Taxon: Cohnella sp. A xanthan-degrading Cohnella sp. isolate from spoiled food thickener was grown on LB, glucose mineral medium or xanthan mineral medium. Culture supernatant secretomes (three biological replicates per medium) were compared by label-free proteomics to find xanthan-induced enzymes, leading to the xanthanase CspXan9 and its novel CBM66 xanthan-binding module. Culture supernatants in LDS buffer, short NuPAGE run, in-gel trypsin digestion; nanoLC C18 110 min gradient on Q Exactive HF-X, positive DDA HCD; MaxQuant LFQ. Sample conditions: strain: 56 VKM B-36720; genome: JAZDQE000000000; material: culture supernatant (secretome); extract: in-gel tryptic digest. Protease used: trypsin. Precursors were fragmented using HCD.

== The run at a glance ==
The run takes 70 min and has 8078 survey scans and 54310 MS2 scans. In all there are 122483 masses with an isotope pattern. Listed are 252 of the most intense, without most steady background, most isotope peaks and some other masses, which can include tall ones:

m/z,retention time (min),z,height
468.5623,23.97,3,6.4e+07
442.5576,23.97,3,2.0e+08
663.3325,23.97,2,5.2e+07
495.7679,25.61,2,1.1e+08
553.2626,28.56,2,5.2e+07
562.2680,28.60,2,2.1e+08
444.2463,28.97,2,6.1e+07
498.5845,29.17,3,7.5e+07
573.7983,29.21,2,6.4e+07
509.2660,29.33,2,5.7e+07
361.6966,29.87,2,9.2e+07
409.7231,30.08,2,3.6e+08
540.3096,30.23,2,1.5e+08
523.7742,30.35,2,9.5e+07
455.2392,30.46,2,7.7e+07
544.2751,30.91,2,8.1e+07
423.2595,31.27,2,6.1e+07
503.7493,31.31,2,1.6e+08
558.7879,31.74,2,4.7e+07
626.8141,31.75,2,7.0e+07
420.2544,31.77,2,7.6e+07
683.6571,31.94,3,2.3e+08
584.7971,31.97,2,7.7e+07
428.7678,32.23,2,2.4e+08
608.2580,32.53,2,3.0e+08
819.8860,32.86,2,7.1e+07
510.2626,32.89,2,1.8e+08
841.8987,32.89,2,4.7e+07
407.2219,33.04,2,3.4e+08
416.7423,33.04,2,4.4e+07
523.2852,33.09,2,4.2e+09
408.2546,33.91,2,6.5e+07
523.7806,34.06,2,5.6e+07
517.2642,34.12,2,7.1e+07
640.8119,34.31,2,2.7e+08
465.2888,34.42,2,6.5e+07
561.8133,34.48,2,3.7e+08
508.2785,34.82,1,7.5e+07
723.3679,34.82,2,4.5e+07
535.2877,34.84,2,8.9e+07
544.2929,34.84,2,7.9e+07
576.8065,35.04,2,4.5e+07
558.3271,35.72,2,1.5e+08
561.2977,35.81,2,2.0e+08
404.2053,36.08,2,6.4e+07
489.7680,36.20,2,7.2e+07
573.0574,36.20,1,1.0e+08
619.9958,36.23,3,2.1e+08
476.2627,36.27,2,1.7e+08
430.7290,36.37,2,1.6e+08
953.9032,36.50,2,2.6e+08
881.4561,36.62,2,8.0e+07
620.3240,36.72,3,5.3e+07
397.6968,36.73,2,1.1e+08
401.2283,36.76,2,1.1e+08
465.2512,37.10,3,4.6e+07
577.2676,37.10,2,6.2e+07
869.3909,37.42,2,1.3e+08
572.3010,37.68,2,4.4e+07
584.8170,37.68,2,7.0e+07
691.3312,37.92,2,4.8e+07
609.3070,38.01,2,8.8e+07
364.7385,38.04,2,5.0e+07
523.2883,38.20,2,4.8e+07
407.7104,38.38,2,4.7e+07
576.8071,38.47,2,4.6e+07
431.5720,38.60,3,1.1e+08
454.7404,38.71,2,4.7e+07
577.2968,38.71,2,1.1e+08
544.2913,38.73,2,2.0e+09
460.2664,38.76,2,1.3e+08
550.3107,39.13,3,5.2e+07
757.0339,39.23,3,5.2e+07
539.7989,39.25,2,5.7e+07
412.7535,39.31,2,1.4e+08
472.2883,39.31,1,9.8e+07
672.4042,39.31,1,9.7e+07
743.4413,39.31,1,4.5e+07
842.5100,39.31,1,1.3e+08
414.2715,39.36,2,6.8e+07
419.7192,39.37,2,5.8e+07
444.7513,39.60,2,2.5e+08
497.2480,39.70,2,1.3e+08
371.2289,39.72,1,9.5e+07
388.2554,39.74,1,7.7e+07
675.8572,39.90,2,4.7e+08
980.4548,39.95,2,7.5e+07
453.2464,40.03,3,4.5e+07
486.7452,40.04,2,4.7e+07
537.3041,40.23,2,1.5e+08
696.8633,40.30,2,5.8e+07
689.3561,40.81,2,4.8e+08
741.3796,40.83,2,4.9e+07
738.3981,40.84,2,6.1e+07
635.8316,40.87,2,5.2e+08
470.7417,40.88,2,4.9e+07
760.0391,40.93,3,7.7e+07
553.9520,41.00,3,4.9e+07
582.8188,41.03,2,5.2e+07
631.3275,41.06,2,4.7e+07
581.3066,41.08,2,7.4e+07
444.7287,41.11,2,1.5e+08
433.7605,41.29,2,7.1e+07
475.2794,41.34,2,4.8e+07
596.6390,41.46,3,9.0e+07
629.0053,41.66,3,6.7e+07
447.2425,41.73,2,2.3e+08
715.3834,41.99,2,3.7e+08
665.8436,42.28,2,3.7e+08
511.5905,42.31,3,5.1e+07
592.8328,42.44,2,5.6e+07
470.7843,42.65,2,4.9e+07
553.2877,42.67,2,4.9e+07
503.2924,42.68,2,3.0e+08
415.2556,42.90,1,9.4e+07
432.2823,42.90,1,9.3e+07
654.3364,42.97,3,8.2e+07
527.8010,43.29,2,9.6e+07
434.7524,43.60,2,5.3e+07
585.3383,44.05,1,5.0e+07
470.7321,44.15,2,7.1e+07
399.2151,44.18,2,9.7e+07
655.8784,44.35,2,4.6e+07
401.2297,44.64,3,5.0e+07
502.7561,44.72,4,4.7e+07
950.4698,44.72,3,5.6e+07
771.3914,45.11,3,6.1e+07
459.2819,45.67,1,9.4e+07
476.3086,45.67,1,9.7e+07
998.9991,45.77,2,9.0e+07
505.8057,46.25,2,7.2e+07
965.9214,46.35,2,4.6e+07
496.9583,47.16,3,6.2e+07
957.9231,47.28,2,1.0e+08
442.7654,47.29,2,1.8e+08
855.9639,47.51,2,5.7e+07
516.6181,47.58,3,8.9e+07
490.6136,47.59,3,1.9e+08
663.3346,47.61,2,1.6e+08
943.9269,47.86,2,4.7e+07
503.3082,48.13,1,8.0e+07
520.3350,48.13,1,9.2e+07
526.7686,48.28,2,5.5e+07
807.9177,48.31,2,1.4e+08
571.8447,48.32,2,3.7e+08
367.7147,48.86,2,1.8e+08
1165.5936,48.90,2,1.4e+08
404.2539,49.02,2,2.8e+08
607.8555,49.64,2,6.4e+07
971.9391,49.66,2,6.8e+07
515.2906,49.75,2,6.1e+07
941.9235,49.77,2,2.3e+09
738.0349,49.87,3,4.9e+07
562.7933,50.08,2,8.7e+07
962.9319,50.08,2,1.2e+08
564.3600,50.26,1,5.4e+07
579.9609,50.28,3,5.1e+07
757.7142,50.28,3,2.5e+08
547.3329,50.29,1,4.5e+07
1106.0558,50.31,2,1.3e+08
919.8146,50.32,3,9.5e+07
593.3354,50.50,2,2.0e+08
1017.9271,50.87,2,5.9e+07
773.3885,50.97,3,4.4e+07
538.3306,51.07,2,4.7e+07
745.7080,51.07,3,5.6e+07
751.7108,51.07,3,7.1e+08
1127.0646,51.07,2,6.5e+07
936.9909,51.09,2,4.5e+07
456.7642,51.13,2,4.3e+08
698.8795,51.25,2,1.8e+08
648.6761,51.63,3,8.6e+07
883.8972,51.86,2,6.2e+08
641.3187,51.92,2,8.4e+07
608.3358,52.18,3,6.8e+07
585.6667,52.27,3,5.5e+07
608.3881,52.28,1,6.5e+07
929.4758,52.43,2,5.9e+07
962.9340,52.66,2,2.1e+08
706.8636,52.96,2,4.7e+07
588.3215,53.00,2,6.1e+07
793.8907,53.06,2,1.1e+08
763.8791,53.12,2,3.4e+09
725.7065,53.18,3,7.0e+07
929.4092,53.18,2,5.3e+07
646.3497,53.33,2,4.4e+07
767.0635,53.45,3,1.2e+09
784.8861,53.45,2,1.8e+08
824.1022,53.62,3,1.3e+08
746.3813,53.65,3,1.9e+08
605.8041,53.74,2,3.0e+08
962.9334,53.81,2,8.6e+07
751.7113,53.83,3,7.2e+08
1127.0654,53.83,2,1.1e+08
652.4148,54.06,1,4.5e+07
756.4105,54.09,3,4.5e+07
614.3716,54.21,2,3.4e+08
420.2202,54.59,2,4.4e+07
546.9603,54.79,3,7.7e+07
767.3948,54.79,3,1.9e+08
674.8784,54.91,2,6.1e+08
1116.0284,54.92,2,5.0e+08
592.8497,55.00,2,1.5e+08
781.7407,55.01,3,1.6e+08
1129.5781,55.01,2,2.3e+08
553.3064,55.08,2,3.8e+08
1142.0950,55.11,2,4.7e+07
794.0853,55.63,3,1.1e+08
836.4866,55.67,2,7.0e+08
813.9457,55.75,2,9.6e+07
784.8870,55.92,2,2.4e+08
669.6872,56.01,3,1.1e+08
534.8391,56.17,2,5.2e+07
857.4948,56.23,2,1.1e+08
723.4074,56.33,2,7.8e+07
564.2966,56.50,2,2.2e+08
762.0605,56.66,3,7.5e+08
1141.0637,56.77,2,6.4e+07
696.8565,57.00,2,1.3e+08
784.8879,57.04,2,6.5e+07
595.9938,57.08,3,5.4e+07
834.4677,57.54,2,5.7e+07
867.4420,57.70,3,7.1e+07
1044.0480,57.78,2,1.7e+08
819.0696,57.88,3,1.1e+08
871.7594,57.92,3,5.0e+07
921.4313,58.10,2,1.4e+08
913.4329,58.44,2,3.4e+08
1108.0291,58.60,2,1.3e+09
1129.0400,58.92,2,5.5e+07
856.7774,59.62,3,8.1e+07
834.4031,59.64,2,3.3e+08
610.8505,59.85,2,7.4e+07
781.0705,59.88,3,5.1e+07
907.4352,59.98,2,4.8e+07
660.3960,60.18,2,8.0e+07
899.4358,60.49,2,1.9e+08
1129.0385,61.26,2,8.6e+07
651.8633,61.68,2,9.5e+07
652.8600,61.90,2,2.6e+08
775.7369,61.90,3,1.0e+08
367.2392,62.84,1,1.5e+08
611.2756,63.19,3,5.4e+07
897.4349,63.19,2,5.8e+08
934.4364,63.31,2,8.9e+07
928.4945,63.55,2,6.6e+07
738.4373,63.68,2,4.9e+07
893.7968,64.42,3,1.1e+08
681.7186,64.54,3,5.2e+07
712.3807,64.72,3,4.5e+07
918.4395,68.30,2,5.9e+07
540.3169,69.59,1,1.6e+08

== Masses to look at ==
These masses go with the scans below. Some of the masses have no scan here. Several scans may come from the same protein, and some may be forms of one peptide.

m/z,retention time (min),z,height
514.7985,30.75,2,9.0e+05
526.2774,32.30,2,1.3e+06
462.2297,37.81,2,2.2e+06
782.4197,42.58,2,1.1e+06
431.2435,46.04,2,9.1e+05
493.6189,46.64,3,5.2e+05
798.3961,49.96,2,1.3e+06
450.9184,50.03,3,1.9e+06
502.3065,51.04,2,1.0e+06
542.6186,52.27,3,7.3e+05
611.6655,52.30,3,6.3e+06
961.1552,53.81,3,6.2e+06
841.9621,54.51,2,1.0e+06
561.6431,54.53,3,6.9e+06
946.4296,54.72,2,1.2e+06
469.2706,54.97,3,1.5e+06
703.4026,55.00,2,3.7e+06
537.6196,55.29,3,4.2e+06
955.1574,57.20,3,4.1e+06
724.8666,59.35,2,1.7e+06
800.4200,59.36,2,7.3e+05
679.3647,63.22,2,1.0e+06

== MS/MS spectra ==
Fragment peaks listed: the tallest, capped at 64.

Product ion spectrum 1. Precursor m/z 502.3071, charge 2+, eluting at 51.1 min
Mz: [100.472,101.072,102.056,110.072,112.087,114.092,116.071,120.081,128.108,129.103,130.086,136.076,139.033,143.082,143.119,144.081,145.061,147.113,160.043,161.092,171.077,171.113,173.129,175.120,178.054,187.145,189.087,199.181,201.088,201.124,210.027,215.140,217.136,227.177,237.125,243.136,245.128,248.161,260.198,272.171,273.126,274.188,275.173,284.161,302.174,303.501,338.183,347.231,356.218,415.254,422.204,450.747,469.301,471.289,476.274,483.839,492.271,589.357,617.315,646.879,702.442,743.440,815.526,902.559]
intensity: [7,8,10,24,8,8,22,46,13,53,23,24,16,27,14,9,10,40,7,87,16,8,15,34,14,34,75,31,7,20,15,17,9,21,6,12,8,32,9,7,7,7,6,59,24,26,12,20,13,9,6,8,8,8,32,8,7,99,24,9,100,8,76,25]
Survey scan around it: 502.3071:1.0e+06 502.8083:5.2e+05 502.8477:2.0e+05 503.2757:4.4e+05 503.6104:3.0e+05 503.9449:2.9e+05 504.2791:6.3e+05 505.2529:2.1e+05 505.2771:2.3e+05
Peak annotations:
ion	m/z
y6	702.442
y5	589.357
a2	161.092
y7	815.526
b2	189.087
b3-H2O	284.161
y1-H2O	129.103
y1	147.113
y4	476.274
y2	248.161
internal LL-CO	199.181
y8	902.559
b3	302.174
y1-NH3	130.086
internal LL	227.177
internal SL	201.124
y3	347.231
internal LE-CO	215.140
b2-H2O	171.077
internal SL-CO	173.129
internal LLE	356.218
internal LE	243.136
Imm-E	102.056
b4	415.254
internal LLLE	469.301
ID: TSLLLEVTK - very strong, 99%

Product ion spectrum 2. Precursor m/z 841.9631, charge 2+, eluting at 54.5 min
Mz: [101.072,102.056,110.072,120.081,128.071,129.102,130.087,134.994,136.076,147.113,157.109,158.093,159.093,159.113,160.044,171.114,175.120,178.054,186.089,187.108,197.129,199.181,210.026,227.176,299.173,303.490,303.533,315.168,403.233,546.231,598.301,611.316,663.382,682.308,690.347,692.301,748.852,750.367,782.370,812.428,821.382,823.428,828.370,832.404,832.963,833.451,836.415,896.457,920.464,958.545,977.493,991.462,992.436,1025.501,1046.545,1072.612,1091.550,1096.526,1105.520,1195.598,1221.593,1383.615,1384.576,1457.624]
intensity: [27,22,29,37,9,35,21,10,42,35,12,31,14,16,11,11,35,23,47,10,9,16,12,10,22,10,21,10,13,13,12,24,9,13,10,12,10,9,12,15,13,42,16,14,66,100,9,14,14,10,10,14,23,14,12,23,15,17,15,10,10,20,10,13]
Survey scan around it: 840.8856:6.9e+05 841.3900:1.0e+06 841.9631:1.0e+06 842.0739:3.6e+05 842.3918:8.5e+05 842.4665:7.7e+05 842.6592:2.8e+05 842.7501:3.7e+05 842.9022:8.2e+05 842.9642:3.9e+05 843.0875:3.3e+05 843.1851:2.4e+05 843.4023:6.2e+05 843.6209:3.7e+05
Peak annotations:
ion	m/z
parent-NH3 2+	833.451
parent-H2O 2+	832.963
y1	175.120
y1-NH3	158.093
b5	611.316
y9	1072.612
Imm-E	102.056
y1-H2O	157.109
b10 2+	598.301
b10	1195.598
ID: RPLEDNEVIEILSR - strong, 90%

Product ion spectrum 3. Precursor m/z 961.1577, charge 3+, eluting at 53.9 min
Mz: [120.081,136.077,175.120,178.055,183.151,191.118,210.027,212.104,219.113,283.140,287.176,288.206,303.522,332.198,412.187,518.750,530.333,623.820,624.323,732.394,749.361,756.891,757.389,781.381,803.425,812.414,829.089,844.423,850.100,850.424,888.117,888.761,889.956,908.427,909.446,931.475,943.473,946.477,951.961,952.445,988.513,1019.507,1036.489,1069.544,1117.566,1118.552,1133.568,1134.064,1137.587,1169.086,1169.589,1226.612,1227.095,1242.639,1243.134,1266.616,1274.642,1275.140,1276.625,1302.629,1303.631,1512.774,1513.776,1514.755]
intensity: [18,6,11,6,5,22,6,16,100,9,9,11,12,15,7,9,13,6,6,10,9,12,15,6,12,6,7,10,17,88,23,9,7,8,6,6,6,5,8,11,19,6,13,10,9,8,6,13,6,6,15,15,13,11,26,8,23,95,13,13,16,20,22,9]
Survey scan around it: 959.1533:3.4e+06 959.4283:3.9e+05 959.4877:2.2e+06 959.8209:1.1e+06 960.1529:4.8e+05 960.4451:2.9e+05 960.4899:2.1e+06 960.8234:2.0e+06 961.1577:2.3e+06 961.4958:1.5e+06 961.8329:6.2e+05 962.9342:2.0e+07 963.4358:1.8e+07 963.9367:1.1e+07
Peak annotations:
ion	m/z
b2	219.113
y24 2+ M+1	1275.140
y24-CH4SO 2+ M+1	1243.134
y24 2+	1274.642
a2	191.118
y15 M+1	1513.776
y15	1512.774
y9	988.513
Imm-F	120.081
y13 M+1	1303.631
y22 2+ M+1	1169.589
y15 2+ M+1	757.389
b3	332.198
y13	1302.629
y21 2+ M+1	1134.064
y4	530.333
y15 2+	756.891
y7	803.425
y1	175.120
y24-CH4SO 2+	1242.639
y2	288.206
y6	732.394
y10	1117.566
internal PNA	283.140
internal PNAE	412.187
y19 2+	1019.507
y22 2+	1169.086
y16-NH3 2+	812.414
y21 2+	1133.568
y8	931.475
b18 2+	946.477
ID: FALPNAEVM[+15.9949]IHQPLGGAEGQASDIEIR via the M+2 peak - moderate, 80% or FALPNAEVMIH[+15.9949]QPLGGAEGQASDIEIR via the M+2 peak - very weak, 10%
The peaks do not settle the modification site.

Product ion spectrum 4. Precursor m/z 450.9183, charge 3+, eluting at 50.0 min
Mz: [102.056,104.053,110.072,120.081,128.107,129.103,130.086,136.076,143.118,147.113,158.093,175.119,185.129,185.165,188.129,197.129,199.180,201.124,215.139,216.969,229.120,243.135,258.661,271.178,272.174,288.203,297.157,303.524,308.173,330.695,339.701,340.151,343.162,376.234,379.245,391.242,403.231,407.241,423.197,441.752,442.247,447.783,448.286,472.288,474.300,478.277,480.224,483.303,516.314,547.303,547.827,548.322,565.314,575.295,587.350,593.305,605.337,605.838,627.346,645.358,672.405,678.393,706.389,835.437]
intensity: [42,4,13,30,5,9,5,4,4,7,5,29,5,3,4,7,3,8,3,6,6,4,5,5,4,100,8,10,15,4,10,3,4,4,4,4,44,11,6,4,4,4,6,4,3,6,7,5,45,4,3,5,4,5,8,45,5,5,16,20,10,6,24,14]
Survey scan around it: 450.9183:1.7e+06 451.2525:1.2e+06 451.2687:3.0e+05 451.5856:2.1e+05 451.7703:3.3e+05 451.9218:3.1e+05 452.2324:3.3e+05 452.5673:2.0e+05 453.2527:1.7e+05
Peak annotations:
ion	m/z
y2	288.203
b6	593.305
y4	516.314
y3	403.231
Imm-E	102.056
y1	175.119
b7	706.389
y5	645.358
y5-H2O	627.346
b3	308.173
b8	835.437
Imm-H	110.072
b4	407.241
b6 2+	297.157
internal DL-CO	201.124
b5	478.277
a7	678.393
internal DL	229.120
internal HVAD	423.197
b6-H2O	575.295
y4 2+	258.661
y1-NH3	158.093
y2-NH3	271.178
a4	379.245
a6	565.314
internal LE	243.135
a2	143.118
internal LE-CO	215.139
ID: LGHVADLELDLR - very strong, 99%

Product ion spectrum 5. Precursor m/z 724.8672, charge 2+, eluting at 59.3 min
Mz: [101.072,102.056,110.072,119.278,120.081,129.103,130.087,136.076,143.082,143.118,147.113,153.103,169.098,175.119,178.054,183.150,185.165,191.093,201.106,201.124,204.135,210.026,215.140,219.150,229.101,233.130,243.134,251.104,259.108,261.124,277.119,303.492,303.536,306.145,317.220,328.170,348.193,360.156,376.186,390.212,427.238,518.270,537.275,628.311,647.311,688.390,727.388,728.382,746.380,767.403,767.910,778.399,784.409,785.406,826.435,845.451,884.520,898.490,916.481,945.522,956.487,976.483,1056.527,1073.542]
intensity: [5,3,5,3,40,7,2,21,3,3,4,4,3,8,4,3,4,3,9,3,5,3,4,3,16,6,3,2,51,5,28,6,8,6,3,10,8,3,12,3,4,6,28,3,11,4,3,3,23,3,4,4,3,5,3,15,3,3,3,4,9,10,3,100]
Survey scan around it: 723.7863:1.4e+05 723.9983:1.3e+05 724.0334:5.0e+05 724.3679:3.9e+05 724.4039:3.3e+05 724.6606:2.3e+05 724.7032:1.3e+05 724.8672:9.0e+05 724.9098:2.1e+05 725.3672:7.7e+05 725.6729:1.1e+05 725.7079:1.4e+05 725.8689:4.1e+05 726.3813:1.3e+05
Peak annotations:
ion	m/z
y9	1073.542
b2-H2O	259.108
Imm-F	120.081
y9 2+	537.275
b2	277.119
y6	746.380
internal PM	229.101
y7	845.451
b3	376.186
y5	647.311
internal VPM	328.170
y8	976.483
internal PM-CO	201.106
a3	348.193
y1	175.119
y4	518.270
Imm-Q	101.072
internal VPMV	427.238
a1	102.056
y9-NH3	1056.527
y3	390.212
b7-H2O	784.409
ID: [+42.0106]-SFVPMVVEQTNR - very strong, 99%

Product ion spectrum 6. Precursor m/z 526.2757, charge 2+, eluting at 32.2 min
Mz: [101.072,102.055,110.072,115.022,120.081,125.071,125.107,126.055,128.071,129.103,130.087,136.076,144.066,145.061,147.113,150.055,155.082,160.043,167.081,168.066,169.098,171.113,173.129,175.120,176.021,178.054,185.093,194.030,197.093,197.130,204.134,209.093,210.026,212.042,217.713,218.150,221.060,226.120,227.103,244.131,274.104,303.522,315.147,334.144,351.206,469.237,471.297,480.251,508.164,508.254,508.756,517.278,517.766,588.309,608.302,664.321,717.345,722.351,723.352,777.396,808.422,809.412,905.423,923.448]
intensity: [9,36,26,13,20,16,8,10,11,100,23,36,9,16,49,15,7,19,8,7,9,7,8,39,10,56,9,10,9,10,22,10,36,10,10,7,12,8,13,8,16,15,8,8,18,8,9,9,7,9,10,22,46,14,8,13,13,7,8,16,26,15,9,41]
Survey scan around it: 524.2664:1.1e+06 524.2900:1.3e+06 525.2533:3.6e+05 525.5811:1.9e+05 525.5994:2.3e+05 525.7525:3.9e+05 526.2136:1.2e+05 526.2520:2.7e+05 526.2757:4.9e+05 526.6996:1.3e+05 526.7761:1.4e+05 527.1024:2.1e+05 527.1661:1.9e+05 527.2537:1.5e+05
Peak annotations:
ion	m/z
y1-H2O	129.103
y1	147.113
parent-NH3 2+	517.766
y8	923.448
Imm-E	102.055
y7	808.422
y1-NH3	130.087
parent-H2O 2+	517.278
y2	204.134
Imm-F	120.081
y3	351.206
b2-NH3	227.103
y4	480.251
b8	905.423
Imm-Q	101.072
b2-H2O	226.120
y5	608.302
b2	244.131
ID: KDSLQEFGK - very strong, 99%

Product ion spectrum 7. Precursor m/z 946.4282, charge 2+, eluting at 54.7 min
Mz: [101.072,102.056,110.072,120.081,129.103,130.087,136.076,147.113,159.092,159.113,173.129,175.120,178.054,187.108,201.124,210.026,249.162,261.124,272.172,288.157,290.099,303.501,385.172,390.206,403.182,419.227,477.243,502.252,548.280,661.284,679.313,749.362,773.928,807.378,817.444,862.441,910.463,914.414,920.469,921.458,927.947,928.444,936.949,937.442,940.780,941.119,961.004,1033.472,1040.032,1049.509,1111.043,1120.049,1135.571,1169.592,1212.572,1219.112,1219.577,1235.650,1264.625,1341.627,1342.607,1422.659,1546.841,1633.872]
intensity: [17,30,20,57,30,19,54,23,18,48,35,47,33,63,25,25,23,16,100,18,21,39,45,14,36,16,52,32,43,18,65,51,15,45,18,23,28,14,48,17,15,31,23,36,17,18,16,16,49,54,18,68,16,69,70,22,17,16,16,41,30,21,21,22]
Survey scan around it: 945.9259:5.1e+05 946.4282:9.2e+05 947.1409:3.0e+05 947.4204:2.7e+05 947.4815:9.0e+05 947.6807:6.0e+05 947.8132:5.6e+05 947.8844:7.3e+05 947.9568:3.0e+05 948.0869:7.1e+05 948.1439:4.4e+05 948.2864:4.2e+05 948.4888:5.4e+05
Peak annotations:
ion	m/z
y10	1212.572
y6	679.313
b2	187.108
Imm-F	120.081
Imm-Y	136.076
y9	1049.509
y4	477.243
y8	920.469
a2	159.113
y1	175.120
b4-H2O	385.172
y7	807.378
y5	548.280
y11	1341.627
b4	403.182
Imm-E	102.056
b6-H2O	661.284
b3	288.157
Imm-Q	101.072
y3	390.206
ID: SVTDFEYELQMASTNR via the M+1 peak - strong, 90%

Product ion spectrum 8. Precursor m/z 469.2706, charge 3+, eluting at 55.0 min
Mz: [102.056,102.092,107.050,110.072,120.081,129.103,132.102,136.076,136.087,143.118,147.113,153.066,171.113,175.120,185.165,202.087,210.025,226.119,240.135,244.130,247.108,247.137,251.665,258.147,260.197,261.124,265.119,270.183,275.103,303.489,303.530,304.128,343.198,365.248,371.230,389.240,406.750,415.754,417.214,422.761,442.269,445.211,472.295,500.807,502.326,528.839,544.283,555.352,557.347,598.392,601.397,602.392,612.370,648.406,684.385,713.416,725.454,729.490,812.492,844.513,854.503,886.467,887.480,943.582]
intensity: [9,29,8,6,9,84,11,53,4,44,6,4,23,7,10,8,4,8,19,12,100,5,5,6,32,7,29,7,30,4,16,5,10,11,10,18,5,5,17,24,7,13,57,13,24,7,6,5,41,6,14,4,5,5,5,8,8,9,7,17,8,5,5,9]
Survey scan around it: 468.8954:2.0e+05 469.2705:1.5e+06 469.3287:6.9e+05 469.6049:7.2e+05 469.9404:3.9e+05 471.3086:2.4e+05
Peak annotations:
ion	m/z
y8 2+	472.295
Imm-Y	136.076
internal GL-CO	143.118
y10 2+	557.347
y2	260.197
b2-H2O	275.103
a2	265.119
y4	502.326
y7 2+	422.761
internal GL	171.113
y3	389.240
y7	844.513
y5	601.397
b4-H2O	445.211
internal DK	244.130
y6 2+	365.248
y3-H2O	371.230
internal VDK	343.198
a1	102.056
y6	729.490
y8	943.582
internal VDKV	442.269
internal GLV	270.183
y9 2+	528.839
b5-H2O	544.283
y4 2+	251.665
b8-H2O	886.467
ID: EYGLVDKVIEK[+14.0157]V - moderate, 80% or other - very weak, 20%

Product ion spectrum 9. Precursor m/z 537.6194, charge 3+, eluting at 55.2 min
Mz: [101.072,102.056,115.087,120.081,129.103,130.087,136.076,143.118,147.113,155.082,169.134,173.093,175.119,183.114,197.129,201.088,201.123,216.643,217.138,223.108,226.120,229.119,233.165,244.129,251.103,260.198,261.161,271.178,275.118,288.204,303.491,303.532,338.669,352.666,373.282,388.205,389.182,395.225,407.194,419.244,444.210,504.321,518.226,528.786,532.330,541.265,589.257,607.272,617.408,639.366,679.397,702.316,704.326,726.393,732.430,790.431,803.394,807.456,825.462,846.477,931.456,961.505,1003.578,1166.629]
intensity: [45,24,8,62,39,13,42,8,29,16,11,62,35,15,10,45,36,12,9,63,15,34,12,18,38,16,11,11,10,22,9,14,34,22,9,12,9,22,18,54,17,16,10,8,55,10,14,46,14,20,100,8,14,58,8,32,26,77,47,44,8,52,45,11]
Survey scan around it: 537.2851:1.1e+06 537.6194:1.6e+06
Peak annotations:
ion	m/z
y5	679.397
y6	807.456
a2	173.093
Imm-F	120.081
y4	532.330
y3	419.244
b5	607.272
b2	201.088
Imm-Q	101.072
y8	1003.578
Imm-Y	136.076
y1	175.119
y6-NH3	790.431
b7	803.394
Imm-E	102.056
y2	288.204
b6 2+	352.666
internal DK	244.129
internal DKY	407.194
b4	444.210
b5-H2O	589.257
b6	704.326
internal FL-CO	233.165
internal FL	261.161
y2-NH3	271.178
internal PV-CO	169.134
internal PV	197.129
b8	931.456
ID: AEDKYPVQFLMIR via the M+1 peak - very strong, 99%

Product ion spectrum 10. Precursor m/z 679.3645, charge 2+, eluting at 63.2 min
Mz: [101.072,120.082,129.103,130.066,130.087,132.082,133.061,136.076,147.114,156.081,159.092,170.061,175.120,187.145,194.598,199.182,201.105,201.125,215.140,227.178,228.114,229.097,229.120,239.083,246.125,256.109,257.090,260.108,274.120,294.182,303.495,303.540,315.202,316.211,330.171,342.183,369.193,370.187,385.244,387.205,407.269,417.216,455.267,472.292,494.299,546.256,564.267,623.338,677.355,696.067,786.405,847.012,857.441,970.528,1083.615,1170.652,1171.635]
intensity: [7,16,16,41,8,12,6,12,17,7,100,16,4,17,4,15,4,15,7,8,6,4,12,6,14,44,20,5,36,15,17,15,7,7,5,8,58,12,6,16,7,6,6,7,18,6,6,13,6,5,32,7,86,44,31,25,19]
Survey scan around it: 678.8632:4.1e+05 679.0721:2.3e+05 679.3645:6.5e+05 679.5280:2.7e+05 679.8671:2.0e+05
Peak annotations:
ion	m/z
Imm-W	159.092
y7	857.441
b3-H2O	369.193
y8	970.528
b2-H2O	256.109
b2	274.120
y6	786.405
y9	1083.615
y10	1170.652
y4	494.299
y1	147.114
Imm-F	120.082
y1-H2O	129.103
b3	387.205
y2	294.182
internal LI-CO	199.182
internal SL	201.125
a2	246.125
y5	623.338
Imm-Y	136.076
y1-NH3	130.087
internal LI	227.178
y3	407.269
internal SLIA	385.244
ID: WSLIAYESLFK via the M+1 peak - very strong, 99%

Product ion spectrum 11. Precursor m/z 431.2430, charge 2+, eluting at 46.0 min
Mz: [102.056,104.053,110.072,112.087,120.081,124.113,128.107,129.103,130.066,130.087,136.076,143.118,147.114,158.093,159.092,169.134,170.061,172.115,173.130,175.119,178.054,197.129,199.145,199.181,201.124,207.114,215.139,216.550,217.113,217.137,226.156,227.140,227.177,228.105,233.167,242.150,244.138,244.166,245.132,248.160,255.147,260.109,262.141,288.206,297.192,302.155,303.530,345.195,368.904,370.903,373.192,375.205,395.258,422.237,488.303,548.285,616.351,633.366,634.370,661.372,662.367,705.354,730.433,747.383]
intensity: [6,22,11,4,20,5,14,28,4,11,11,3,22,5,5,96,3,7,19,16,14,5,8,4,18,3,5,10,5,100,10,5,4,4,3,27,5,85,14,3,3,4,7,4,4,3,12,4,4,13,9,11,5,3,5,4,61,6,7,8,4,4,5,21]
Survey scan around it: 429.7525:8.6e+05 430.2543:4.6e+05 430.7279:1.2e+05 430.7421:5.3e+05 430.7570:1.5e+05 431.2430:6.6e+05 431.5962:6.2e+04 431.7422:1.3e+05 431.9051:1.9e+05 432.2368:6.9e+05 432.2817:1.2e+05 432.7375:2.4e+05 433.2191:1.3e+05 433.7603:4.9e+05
Peak annotations:
ion	m/z
a2	217.137
y2	244.166
y6	616.351
y1-H2O	129.103
internal GAL	242.150
Imm-M	104.053
y1	147.114
y7	747.383
b2	245.132
y3	375.205
y1-NH3	130.087
y2-H2O	226.156
b4	373.192
y2-NH3	227.140
a4	345.195
internal MGA	260.109
b3	302.155
ID: LMGALMPK via the M+1 peak - very strong, 99%

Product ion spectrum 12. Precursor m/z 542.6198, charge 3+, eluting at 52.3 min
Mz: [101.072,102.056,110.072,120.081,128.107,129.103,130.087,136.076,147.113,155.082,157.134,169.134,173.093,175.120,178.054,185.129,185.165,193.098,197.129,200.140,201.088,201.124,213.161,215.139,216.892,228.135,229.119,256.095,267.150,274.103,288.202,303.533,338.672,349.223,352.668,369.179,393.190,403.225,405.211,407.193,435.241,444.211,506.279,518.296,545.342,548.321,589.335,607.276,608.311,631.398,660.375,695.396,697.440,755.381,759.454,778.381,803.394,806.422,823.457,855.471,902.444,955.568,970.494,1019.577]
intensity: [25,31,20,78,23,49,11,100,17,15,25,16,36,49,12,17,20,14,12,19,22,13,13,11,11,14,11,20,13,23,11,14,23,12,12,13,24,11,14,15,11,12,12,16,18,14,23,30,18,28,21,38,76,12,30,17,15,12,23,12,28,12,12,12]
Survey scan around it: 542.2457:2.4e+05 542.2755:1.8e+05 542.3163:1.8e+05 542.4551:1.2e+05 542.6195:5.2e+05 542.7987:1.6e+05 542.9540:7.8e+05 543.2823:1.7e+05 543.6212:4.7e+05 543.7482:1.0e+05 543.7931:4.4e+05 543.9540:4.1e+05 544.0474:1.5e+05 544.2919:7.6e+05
Peak annotations:
ion	m/z
Imm-Y	136.076
Imm-F	120.081
y1	175.120
y5	695.396
a2	173.093
Imm-E	102.056
y6-CH4SO	759.454
b5	607.276
y5-CH4SO	631.398
Imm-Q	101.072
y6	823.457
b2	201.088
internal DKY	407.193
b7	803.394
y4	548.321
y8	1019.577
b4	444.211
y6-NH3	806.422
b6 2+	352.668
y2	288.202
y3	435.241
ID: AEDKYPVQFLM[+15.9949]IR - very strong, 99%

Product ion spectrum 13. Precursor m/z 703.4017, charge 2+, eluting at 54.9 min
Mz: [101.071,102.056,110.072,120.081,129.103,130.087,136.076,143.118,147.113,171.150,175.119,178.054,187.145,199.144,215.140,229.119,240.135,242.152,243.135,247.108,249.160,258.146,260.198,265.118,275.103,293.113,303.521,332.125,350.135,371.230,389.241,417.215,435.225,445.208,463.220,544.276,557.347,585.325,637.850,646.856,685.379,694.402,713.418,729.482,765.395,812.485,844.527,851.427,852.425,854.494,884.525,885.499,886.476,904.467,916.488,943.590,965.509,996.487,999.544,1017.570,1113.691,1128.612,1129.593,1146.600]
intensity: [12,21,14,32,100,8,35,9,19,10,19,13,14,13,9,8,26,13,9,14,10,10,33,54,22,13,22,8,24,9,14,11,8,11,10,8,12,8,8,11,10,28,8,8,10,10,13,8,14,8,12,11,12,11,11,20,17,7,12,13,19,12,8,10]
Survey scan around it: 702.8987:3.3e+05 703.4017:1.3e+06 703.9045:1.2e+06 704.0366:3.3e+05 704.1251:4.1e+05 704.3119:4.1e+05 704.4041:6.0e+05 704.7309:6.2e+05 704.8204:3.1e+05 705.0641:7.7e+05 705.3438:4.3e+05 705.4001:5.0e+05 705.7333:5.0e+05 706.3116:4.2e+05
Peak annotations:
ion	m/z
a2	265.118
Imm-Y	136.076
y2	260.198
parent-H2O 2+	694.402
b3	350.135
b2-H2O	275.103
a1	102.056
y8	943.590
y10	1113.691
y3	389.241
b2	293.113
y7	844.527
b9	1017.570
b9-H2O	999.544
b10-H2O	1128.612
y10 2+	557.347
b8-H2O	886.476
b8	904.467
b4-H2O	445.208
b10	1146.600
b4	463.220
y3-H2O	371.230
internal IE	243.135
internal IE-CO	215.140
a4	435.225
b3-H2O	332.125
y6	729.482
b5-H2O	544.276
b10-NH3	1129.593
ID: EYGLVDKVIEK[+14.0157]V - moderate, 80% or other - very weak, 20%

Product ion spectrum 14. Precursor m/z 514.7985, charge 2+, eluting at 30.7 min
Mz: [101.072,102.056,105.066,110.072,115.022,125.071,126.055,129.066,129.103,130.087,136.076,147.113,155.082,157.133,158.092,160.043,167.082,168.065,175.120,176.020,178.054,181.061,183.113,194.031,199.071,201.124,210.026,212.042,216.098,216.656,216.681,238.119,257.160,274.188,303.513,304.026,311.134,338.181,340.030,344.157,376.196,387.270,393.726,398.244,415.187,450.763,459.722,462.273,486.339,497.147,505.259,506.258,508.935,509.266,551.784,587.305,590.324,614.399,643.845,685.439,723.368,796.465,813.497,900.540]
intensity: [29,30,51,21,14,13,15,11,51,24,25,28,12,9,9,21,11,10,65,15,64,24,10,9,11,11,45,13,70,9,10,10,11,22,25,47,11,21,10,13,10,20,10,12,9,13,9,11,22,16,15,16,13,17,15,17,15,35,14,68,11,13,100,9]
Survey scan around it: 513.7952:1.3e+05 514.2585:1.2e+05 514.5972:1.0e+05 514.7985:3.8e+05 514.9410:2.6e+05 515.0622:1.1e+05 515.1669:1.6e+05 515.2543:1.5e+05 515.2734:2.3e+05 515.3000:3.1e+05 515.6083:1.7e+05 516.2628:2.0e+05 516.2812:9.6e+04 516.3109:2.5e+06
Peak annotations:
ion	m/z
y7	813.497
b2	216.098
y6	685.439
y1	175.120
y5	614.399
Imm-Q	101.072
y4	486.339
y2	274.188
y3	387.270
b3	344.157
y7-NH3	796.465
b2-NH3	199.071
y2-NH3	257.160
y1-NH3	158.092
ID: SQQAQVIVR - very strong, 99%

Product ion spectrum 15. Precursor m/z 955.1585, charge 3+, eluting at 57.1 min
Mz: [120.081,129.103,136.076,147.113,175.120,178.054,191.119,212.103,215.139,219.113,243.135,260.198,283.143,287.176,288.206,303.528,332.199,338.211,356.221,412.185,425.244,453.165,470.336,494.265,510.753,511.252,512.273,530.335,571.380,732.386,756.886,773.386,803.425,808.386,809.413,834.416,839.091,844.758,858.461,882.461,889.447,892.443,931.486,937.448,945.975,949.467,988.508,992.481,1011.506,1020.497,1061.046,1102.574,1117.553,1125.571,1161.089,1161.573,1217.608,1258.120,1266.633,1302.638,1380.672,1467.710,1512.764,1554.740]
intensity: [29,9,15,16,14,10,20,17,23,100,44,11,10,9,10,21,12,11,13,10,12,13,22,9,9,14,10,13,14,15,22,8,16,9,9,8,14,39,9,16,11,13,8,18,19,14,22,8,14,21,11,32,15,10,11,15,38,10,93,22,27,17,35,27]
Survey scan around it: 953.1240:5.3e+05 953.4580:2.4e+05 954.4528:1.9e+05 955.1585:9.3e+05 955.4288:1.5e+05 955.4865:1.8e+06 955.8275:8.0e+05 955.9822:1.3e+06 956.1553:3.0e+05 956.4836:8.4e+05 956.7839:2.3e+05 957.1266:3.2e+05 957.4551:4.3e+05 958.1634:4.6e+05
Peak annotations:
ion	m/z
b2	219.113
y24 2+	1266.633
internal IE	243.135
y24 3+	844.758
y15	1512.764
Imm-F	120.081
internal IE-CO	215.139
y9	988.508
y13	1302.638
y15 2+	756.886
a2	191.119
y18 2+	945.975
internal PN	212.103
y7	803.425
y6	732.386
y10	1117.553
y19 2+	1011.506
y1	175.120
parent-NH3 3+	949.467
internal PNAEV	511.252
internal IEI	356.221
y4	530.335
b3	332.199
internal IEI-H2O	338.211
y22 2+	1161.089
y17 2+	889.447
y20 2+	1061.046
y21 2+	1125.571
internal PNAE	412.185
internal PNA	283.143
y24-NH3 2+	1258.120
y2	288.206
y8	931.486
ID: FALPNAEVMIHQPLGGAEGQASDIEIR - very strong, 99%

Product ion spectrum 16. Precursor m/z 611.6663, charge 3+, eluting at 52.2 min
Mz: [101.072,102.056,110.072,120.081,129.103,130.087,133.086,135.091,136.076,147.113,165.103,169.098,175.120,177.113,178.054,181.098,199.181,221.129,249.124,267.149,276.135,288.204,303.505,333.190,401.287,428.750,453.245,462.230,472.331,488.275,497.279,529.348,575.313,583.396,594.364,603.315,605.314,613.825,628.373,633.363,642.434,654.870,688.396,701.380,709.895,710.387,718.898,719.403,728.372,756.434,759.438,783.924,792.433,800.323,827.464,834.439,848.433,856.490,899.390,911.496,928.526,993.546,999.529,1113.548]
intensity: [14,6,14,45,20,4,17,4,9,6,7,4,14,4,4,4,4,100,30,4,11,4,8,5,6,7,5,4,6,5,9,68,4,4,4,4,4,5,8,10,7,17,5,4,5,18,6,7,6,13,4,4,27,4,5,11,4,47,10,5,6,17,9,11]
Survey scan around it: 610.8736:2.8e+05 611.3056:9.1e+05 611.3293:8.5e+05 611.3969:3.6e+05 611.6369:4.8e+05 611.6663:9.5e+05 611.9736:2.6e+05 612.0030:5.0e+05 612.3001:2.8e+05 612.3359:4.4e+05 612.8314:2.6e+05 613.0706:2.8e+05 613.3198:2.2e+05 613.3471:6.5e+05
Peak annotations:
ion	m/z
a2	221.129
y8	856.490
Imm-F	120.081
b2	249.124
y14 2+	792.433
y13-NH3 2+	710.387
y9	993.546
y12 2+	654.870
y1	175.120
Imm-H	110.072
Imm-Q	101.072
internal FQ	276.135
y9 2+	497.279
y13 2+ M+1	719.403
y8 2+	428.750
Imm-E	102.056
y13 2+	718.898
y3	333.190
y9-H2O 2+	488.275
y13-H2O 2+	709.895
y6	688.396
internal TTIH	453.245
y7	759.438
y5	575.313
y4	462.230
internal PA	169.098
y14-NH3 2+	783.924
ID: TFFQTTIHPALIESAR via the M+1 peak - very strong, 99%

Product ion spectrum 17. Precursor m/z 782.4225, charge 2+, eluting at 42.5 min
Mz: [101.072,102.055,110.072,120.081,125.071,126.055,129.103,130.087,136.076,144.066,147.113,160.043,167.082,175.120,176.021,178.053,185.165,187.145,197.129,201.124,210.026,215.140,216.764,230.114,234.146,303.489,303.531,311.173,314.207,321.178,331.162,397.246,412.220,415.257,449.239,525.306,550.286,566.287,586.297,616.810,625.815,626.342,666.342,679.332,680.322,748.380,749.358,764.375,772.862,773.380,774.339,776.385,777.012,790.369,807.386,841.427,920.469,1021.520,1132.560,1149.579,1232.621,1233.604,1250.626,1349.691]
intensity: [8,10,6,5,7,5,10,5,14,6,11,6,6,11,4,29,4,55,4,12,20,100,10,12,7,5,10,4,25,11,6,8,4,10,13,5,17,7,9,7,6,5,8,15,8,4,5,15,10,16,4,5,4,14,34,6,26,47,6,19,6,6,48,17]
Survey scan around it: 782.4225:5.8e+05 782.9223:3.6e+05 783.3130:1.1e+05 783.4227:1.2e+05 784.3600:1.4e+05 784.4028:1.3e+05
Peak annotations:
ion	m/z
b2	215.140
a2	187.145
y12	1250.626
y10	1021.520
y8	807.386
y9	920.469
b3	314.207
y11	1149.579
y13	1349.691
y6	550.286
y7	679.332
y5	449.239
internal VT	201.124
internal TQ	230.114
y1	147.113
y3	321.178
b4	415.257
y1-H2O	129.103
Imm-E	102.055
y13-H2O 2+	666.342
b4-H2O	397.246
Imm-Q	101.072
y2	234.146
y11-H2O 2+	566.287
y12-H2O 2+	616.810
y12 2+	625.815
y12-NH3	1233.604
y11-NH3	1132.560
y7-H2O 2+	331.162
y12-H2O	1232.621
y1-NH3	130.087
b5-H2O	525.306
b2-H2O	197.129
ID: TLVTQTIQETGASSK - very strong, 99%

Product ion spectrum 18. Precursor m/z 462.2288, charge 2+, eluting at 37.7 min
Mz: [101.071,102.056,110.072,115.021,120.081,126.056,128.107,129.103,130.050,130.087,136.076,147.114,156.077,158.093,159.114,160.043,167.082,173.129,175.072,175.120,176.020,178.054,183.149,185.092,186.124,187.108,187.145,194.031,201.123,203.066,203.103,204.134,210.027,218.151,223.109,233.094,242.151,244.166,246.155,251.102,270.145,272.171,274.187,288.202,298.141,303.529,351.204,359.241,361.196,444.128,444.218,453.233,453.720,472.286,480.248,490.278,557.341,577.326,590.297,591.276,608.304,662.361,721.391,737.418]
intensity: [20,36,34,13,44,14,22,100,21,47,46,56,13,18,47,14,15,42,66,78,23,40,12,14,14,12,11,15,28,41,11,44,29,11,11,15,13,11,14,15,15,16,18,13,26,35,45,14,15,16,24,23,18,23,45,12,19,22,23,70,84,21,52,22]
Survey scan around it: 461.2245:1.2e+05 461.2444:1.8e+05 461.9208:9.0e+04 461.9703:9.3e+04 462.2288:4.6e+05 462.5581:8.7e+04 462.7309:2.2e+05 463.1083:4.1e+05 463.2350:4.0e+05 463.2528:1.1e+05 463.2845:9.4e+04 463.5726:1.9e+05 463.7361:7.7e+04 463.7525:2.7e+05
Relative to scan 6, this peptide measures about 128.09 Da lighter. Recurring here: scan 6's y1, y2, y3, y4 and y5.
Peak annotations:
ion	m/z
y1-H2O	129.103
y5	608.304
y5-NH3	591.276
a2	175.072
y1	147.114
y6	721.391
y1-NH3	130.087
y3	351.204
y4	480.248
y2	204.134
Imm-F	120.081
b2	203.066
Imm-E	102.056
b3-H2O	298.141
b4	444.218
y5-H2O	590.297
Imm-Q	101.071
parent-NH3 2+	453.720
y6 2+	361.196
y2-H2O	186.124
y2-NH3	187.108
ID: DSLQEFGK - very strong, 99%

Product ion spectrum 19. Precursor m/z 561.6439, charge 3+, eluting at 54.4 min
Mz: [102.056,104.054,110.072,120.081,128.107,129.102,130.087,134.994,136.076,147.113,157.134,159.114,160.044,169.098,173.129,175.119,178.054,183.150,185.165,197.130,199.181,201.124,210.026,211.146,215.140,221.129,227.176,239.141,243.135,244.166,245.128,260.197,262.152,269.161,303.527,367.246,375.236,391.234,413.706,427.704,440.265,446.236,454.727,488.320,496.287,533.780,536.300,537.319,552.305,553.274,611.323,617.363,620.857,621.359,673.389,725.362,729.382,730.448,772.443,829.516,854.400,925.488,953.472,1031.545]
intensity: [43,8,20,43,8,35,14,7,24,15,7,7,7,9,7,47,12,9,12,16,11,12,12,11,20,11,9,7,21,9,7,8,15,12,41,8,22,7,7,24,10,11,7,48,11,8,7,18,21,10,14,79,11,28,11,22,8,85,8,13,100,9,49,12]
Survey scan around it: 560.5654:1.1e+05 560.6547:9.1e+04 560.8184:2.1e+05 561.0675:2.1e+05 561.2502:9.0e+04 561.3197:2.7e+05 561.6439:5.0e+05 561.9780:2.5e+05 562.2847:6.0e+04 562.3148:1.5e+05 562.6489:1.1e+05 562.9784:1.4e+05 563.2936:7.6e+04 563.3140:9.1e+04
Peak annotations:
ion	m/z
b7	854.400
y6	730.448
y5	617.363
b8	953.472
y4	488.320
y1	175.119
Imm-E	102.056
b7 2+	427.704
y3	375.236
b6	725.362
internal LE	243.135
internal LE-CO	215.140
y2	262.152
y7	829.516
internal LS	201.124
b4	496.287
internal IL-CO	199.181
internal PL	211.146
internal PL-CO	183.150
internal IL	227.176
b9 2+	533.780
b3	367.246
internal LS-CO	173.129
y2-NH3	245.128
ID: RPLEDNEVIEILSR - very strong, 99%

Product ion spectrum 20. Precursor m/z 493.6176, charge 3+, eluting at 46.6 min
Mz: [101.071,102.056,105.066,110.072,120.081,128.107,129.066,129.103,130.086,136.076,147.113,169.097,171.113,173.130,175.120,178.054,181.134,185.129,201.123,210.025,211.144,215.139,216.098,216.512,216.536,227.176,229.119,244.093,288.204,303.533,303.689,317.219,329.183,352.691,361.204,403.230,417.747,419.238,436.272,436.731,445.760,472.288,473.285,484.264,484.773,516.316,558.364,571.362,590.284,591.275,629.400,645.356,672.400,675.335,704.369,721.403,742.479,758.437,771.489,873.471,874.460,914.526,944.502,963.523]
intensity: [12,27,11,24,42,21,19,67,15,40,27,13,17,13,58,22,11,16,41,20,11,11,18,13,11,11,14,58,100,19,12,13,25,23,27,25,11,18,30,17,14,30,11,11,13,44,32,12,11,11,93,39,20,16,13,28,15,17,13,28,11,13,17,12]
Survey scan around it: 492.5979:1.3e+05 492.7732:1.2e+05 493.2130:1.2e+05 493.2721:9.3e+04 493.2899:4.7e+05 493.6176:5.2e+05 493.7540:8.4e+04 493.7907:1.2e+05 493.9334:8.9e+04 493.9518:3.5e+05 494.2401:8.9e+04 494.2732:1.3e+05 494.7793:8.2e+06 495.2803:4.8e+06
Against scan 4, this peptide measures about 128.10 Da heavier. The peaks in common include scan 4's y1, y2, y3, y4 and y5. Shifted by that mass, divided by the ion's charge: scan 4's b3 to 436.272 (b4 here), b6 to 721.403 (b7 here), b6 2+ to 361.204 (b7 2+ here), b8 to 963.523 (b9 here).
Peak annotations:
ion	m/z
y2	288.204
y1	175.120
y4	516.316
y5	645.356
b4	436.272
y7	873.471
b7	721.403
b7 2+	361.204
Imm-E	102.056
y3	403.230
Imm-H	110.072
b7-NH3 2+	352.691
b4-NH3	419.238
y6	758.437
y8	944.502
b7-NH3	704.369
b6 2+	303.689
b9	963.523
b8 2+	417.747
ID: KLGHVADLELDLR - very strong, 99%

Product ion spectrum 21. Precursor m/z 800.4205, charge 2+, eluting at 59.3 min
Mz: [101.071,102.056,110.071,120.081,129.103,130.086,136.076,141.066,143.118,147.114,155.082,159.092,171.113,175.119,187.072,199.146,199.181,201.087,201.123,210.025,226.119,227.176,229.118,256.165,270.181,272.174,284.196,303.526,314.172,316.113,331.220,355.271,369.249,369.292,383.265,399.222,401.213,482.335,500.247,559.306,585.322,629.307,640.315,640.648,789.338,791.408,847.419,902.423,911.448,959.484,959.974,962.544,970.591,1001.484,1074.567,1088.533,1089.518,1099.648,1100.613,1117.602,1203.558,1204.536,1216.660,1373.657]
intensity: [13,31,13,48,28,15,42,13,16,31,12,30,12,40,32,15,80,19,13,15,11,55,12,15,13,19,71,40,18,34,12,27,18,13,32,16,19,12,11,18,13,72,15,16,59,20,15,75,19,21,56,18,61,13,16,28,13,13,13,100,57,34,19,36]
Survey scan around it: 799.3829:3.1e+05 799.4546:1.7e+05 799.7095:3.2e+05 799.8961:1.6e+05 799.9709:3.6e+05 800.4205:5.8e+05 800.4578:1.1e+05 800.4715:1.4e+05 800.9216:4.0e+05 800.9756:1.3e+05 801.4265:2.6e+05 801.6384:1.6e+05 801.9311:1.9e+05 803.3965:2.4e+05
Peak annotations:
ion	m/z
a2	199.181
y7	902.423
y5	629.307
b3	284.196
y6	789.338
y10	1203.558
b2	227.176
y1	175.119
y12	1373.657
Imm-E	102.056
y9	1088.533
parent-H2O 2+	791.408
y3	401.213
internal LGID	399.222
y8	1001.484
ID: LLGIDSVLC[+57.0215]PMPER - very strong, 99%

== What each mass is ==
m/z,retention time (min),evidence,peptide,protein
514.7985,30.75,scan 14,SQQAQVIVR,coaD
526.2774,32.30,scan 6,KDSLQEFGK,GatB/YqeY domain-containing protein (A0ABT6TIH0)
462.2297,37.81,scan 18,DSLQEFGK,GatB/YqeY domain-containing protein (A0ABT6TIH0)
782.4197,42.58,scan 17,TLVTQTIQETGASSK,GatB/YqeY domain-containing protein (A0ABT6TIH0)
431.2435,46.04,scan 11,LMGALMPK via the M+1 peak,GatB/YqeY domain-containing protein (A0ABT6TIH0)
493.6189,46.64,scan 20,KLGHVADLELDLR,YlmC/YmxH family sporulation protein (A0ABT6TI89)
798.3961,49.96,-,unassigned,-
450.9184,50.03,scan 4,LGHVADLELDLR,YlmC/YmxH family sporulation protein (A0ABT6TI89)
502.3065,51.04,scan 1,TSLLLEVTK,coaD
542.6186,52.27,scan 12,AEDKYPVQFLM[+15.9949]IR,Carbohydrate ABC transporter permease (A0ABT6TLJ1)
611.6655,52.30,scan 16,TFFQTTIHPALIESAR via the M+1 peak,Carbohydrate ABC transporter permease (A0ABT6TLJ1)
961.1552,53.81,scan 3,FALPNAEVM[+15.9949]IHQPLGGAEGQASDIEIR via the M+2 peak (site uncertain),clpP
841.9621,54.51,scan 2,RPLEDNEVIEILSR,GatB/YqeY domain-containing protein (A0ABT6TIH0)
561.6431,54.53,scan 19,RPLEDNEVIEILSR,GatB/YqeY domain-containing protein (A0ABT6TIH0)
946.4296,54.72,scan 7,SVTDFEYELQMASTNR via the M+1 peak,coaD
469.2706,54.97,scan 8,EYGLVDKVIEK[+14.0157]V (uncertain),"clpP, if the peptide is right"
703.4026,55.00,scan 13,EYGLVDKVIEK[+14.0157]V (uncertain),"clpP, if the peptide is right"
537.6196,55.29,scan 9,AEDKYPVQFLMIR via the M+1 peak,Carbohydrate ABC transporter permease (A0ABT6TLJ1)
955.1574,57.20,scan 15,FALPNAEVMIHQPLGGAEGQASDIEIR,clpP
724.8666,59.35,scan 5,[+42.0106]-SFVPMVVEQTNR,clpP
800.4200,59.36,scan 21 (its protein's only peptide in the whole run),LLGIDSVLC[+57.0215]PMPER,Oxidoreductase (A0ABT6TNM2) (rests on one peptide)
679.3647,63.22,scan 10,WSLIAYESLFK via the M+1 peak,Carbohydrate ABC transporter permease (A0ABT6TLJ1)

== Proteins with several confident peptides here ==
- Scans 1, 7 and 14: 3 peptides of Phosphopantetheine adenylyltransferase (coaD, A0ABT6TJ42, Cohnella hashimotonis). These scans cover residues 62-70, 90-98 and 102-117 of its 172 residues.
- Scans 2, 6, 11, 17, 18 and 19: 5 peptides of GatB/YqeY domain-containing protein (KB449_16740, A0ABT6TIH0, Cohnella hashimotonis). These scans cover residues 42-55, 61-69, 101-115 and 121-128 of its 147 residues.
- Scans 3, 5 and 15: 2 peptides of ATP-dependent Clp protease proteolytic subunit (clpP, A0ABT6TR71, Cohnella hashimotonis). These scans cover residues 2-13 and 113-139 of its 193 residues. Scans 8 and 13 may belong here too.
- Scans 4 and 20: 2 peptides of YlmC/YmxH family sporulation protein (KB449_16340, A0ABT6TI89, Cohnella hashimotonis). These scans cover residues 19-31 of its 91 residues.
- Scans 9, 10, 12 and 16: 3 peptides of Carbohydrate ABC transporter permease (KB449_19575, A0ABT6TLJ1, Cohnella hashimotonis). These scans cover residues 61-71, 166-181 and 227-239 of its 303 residues.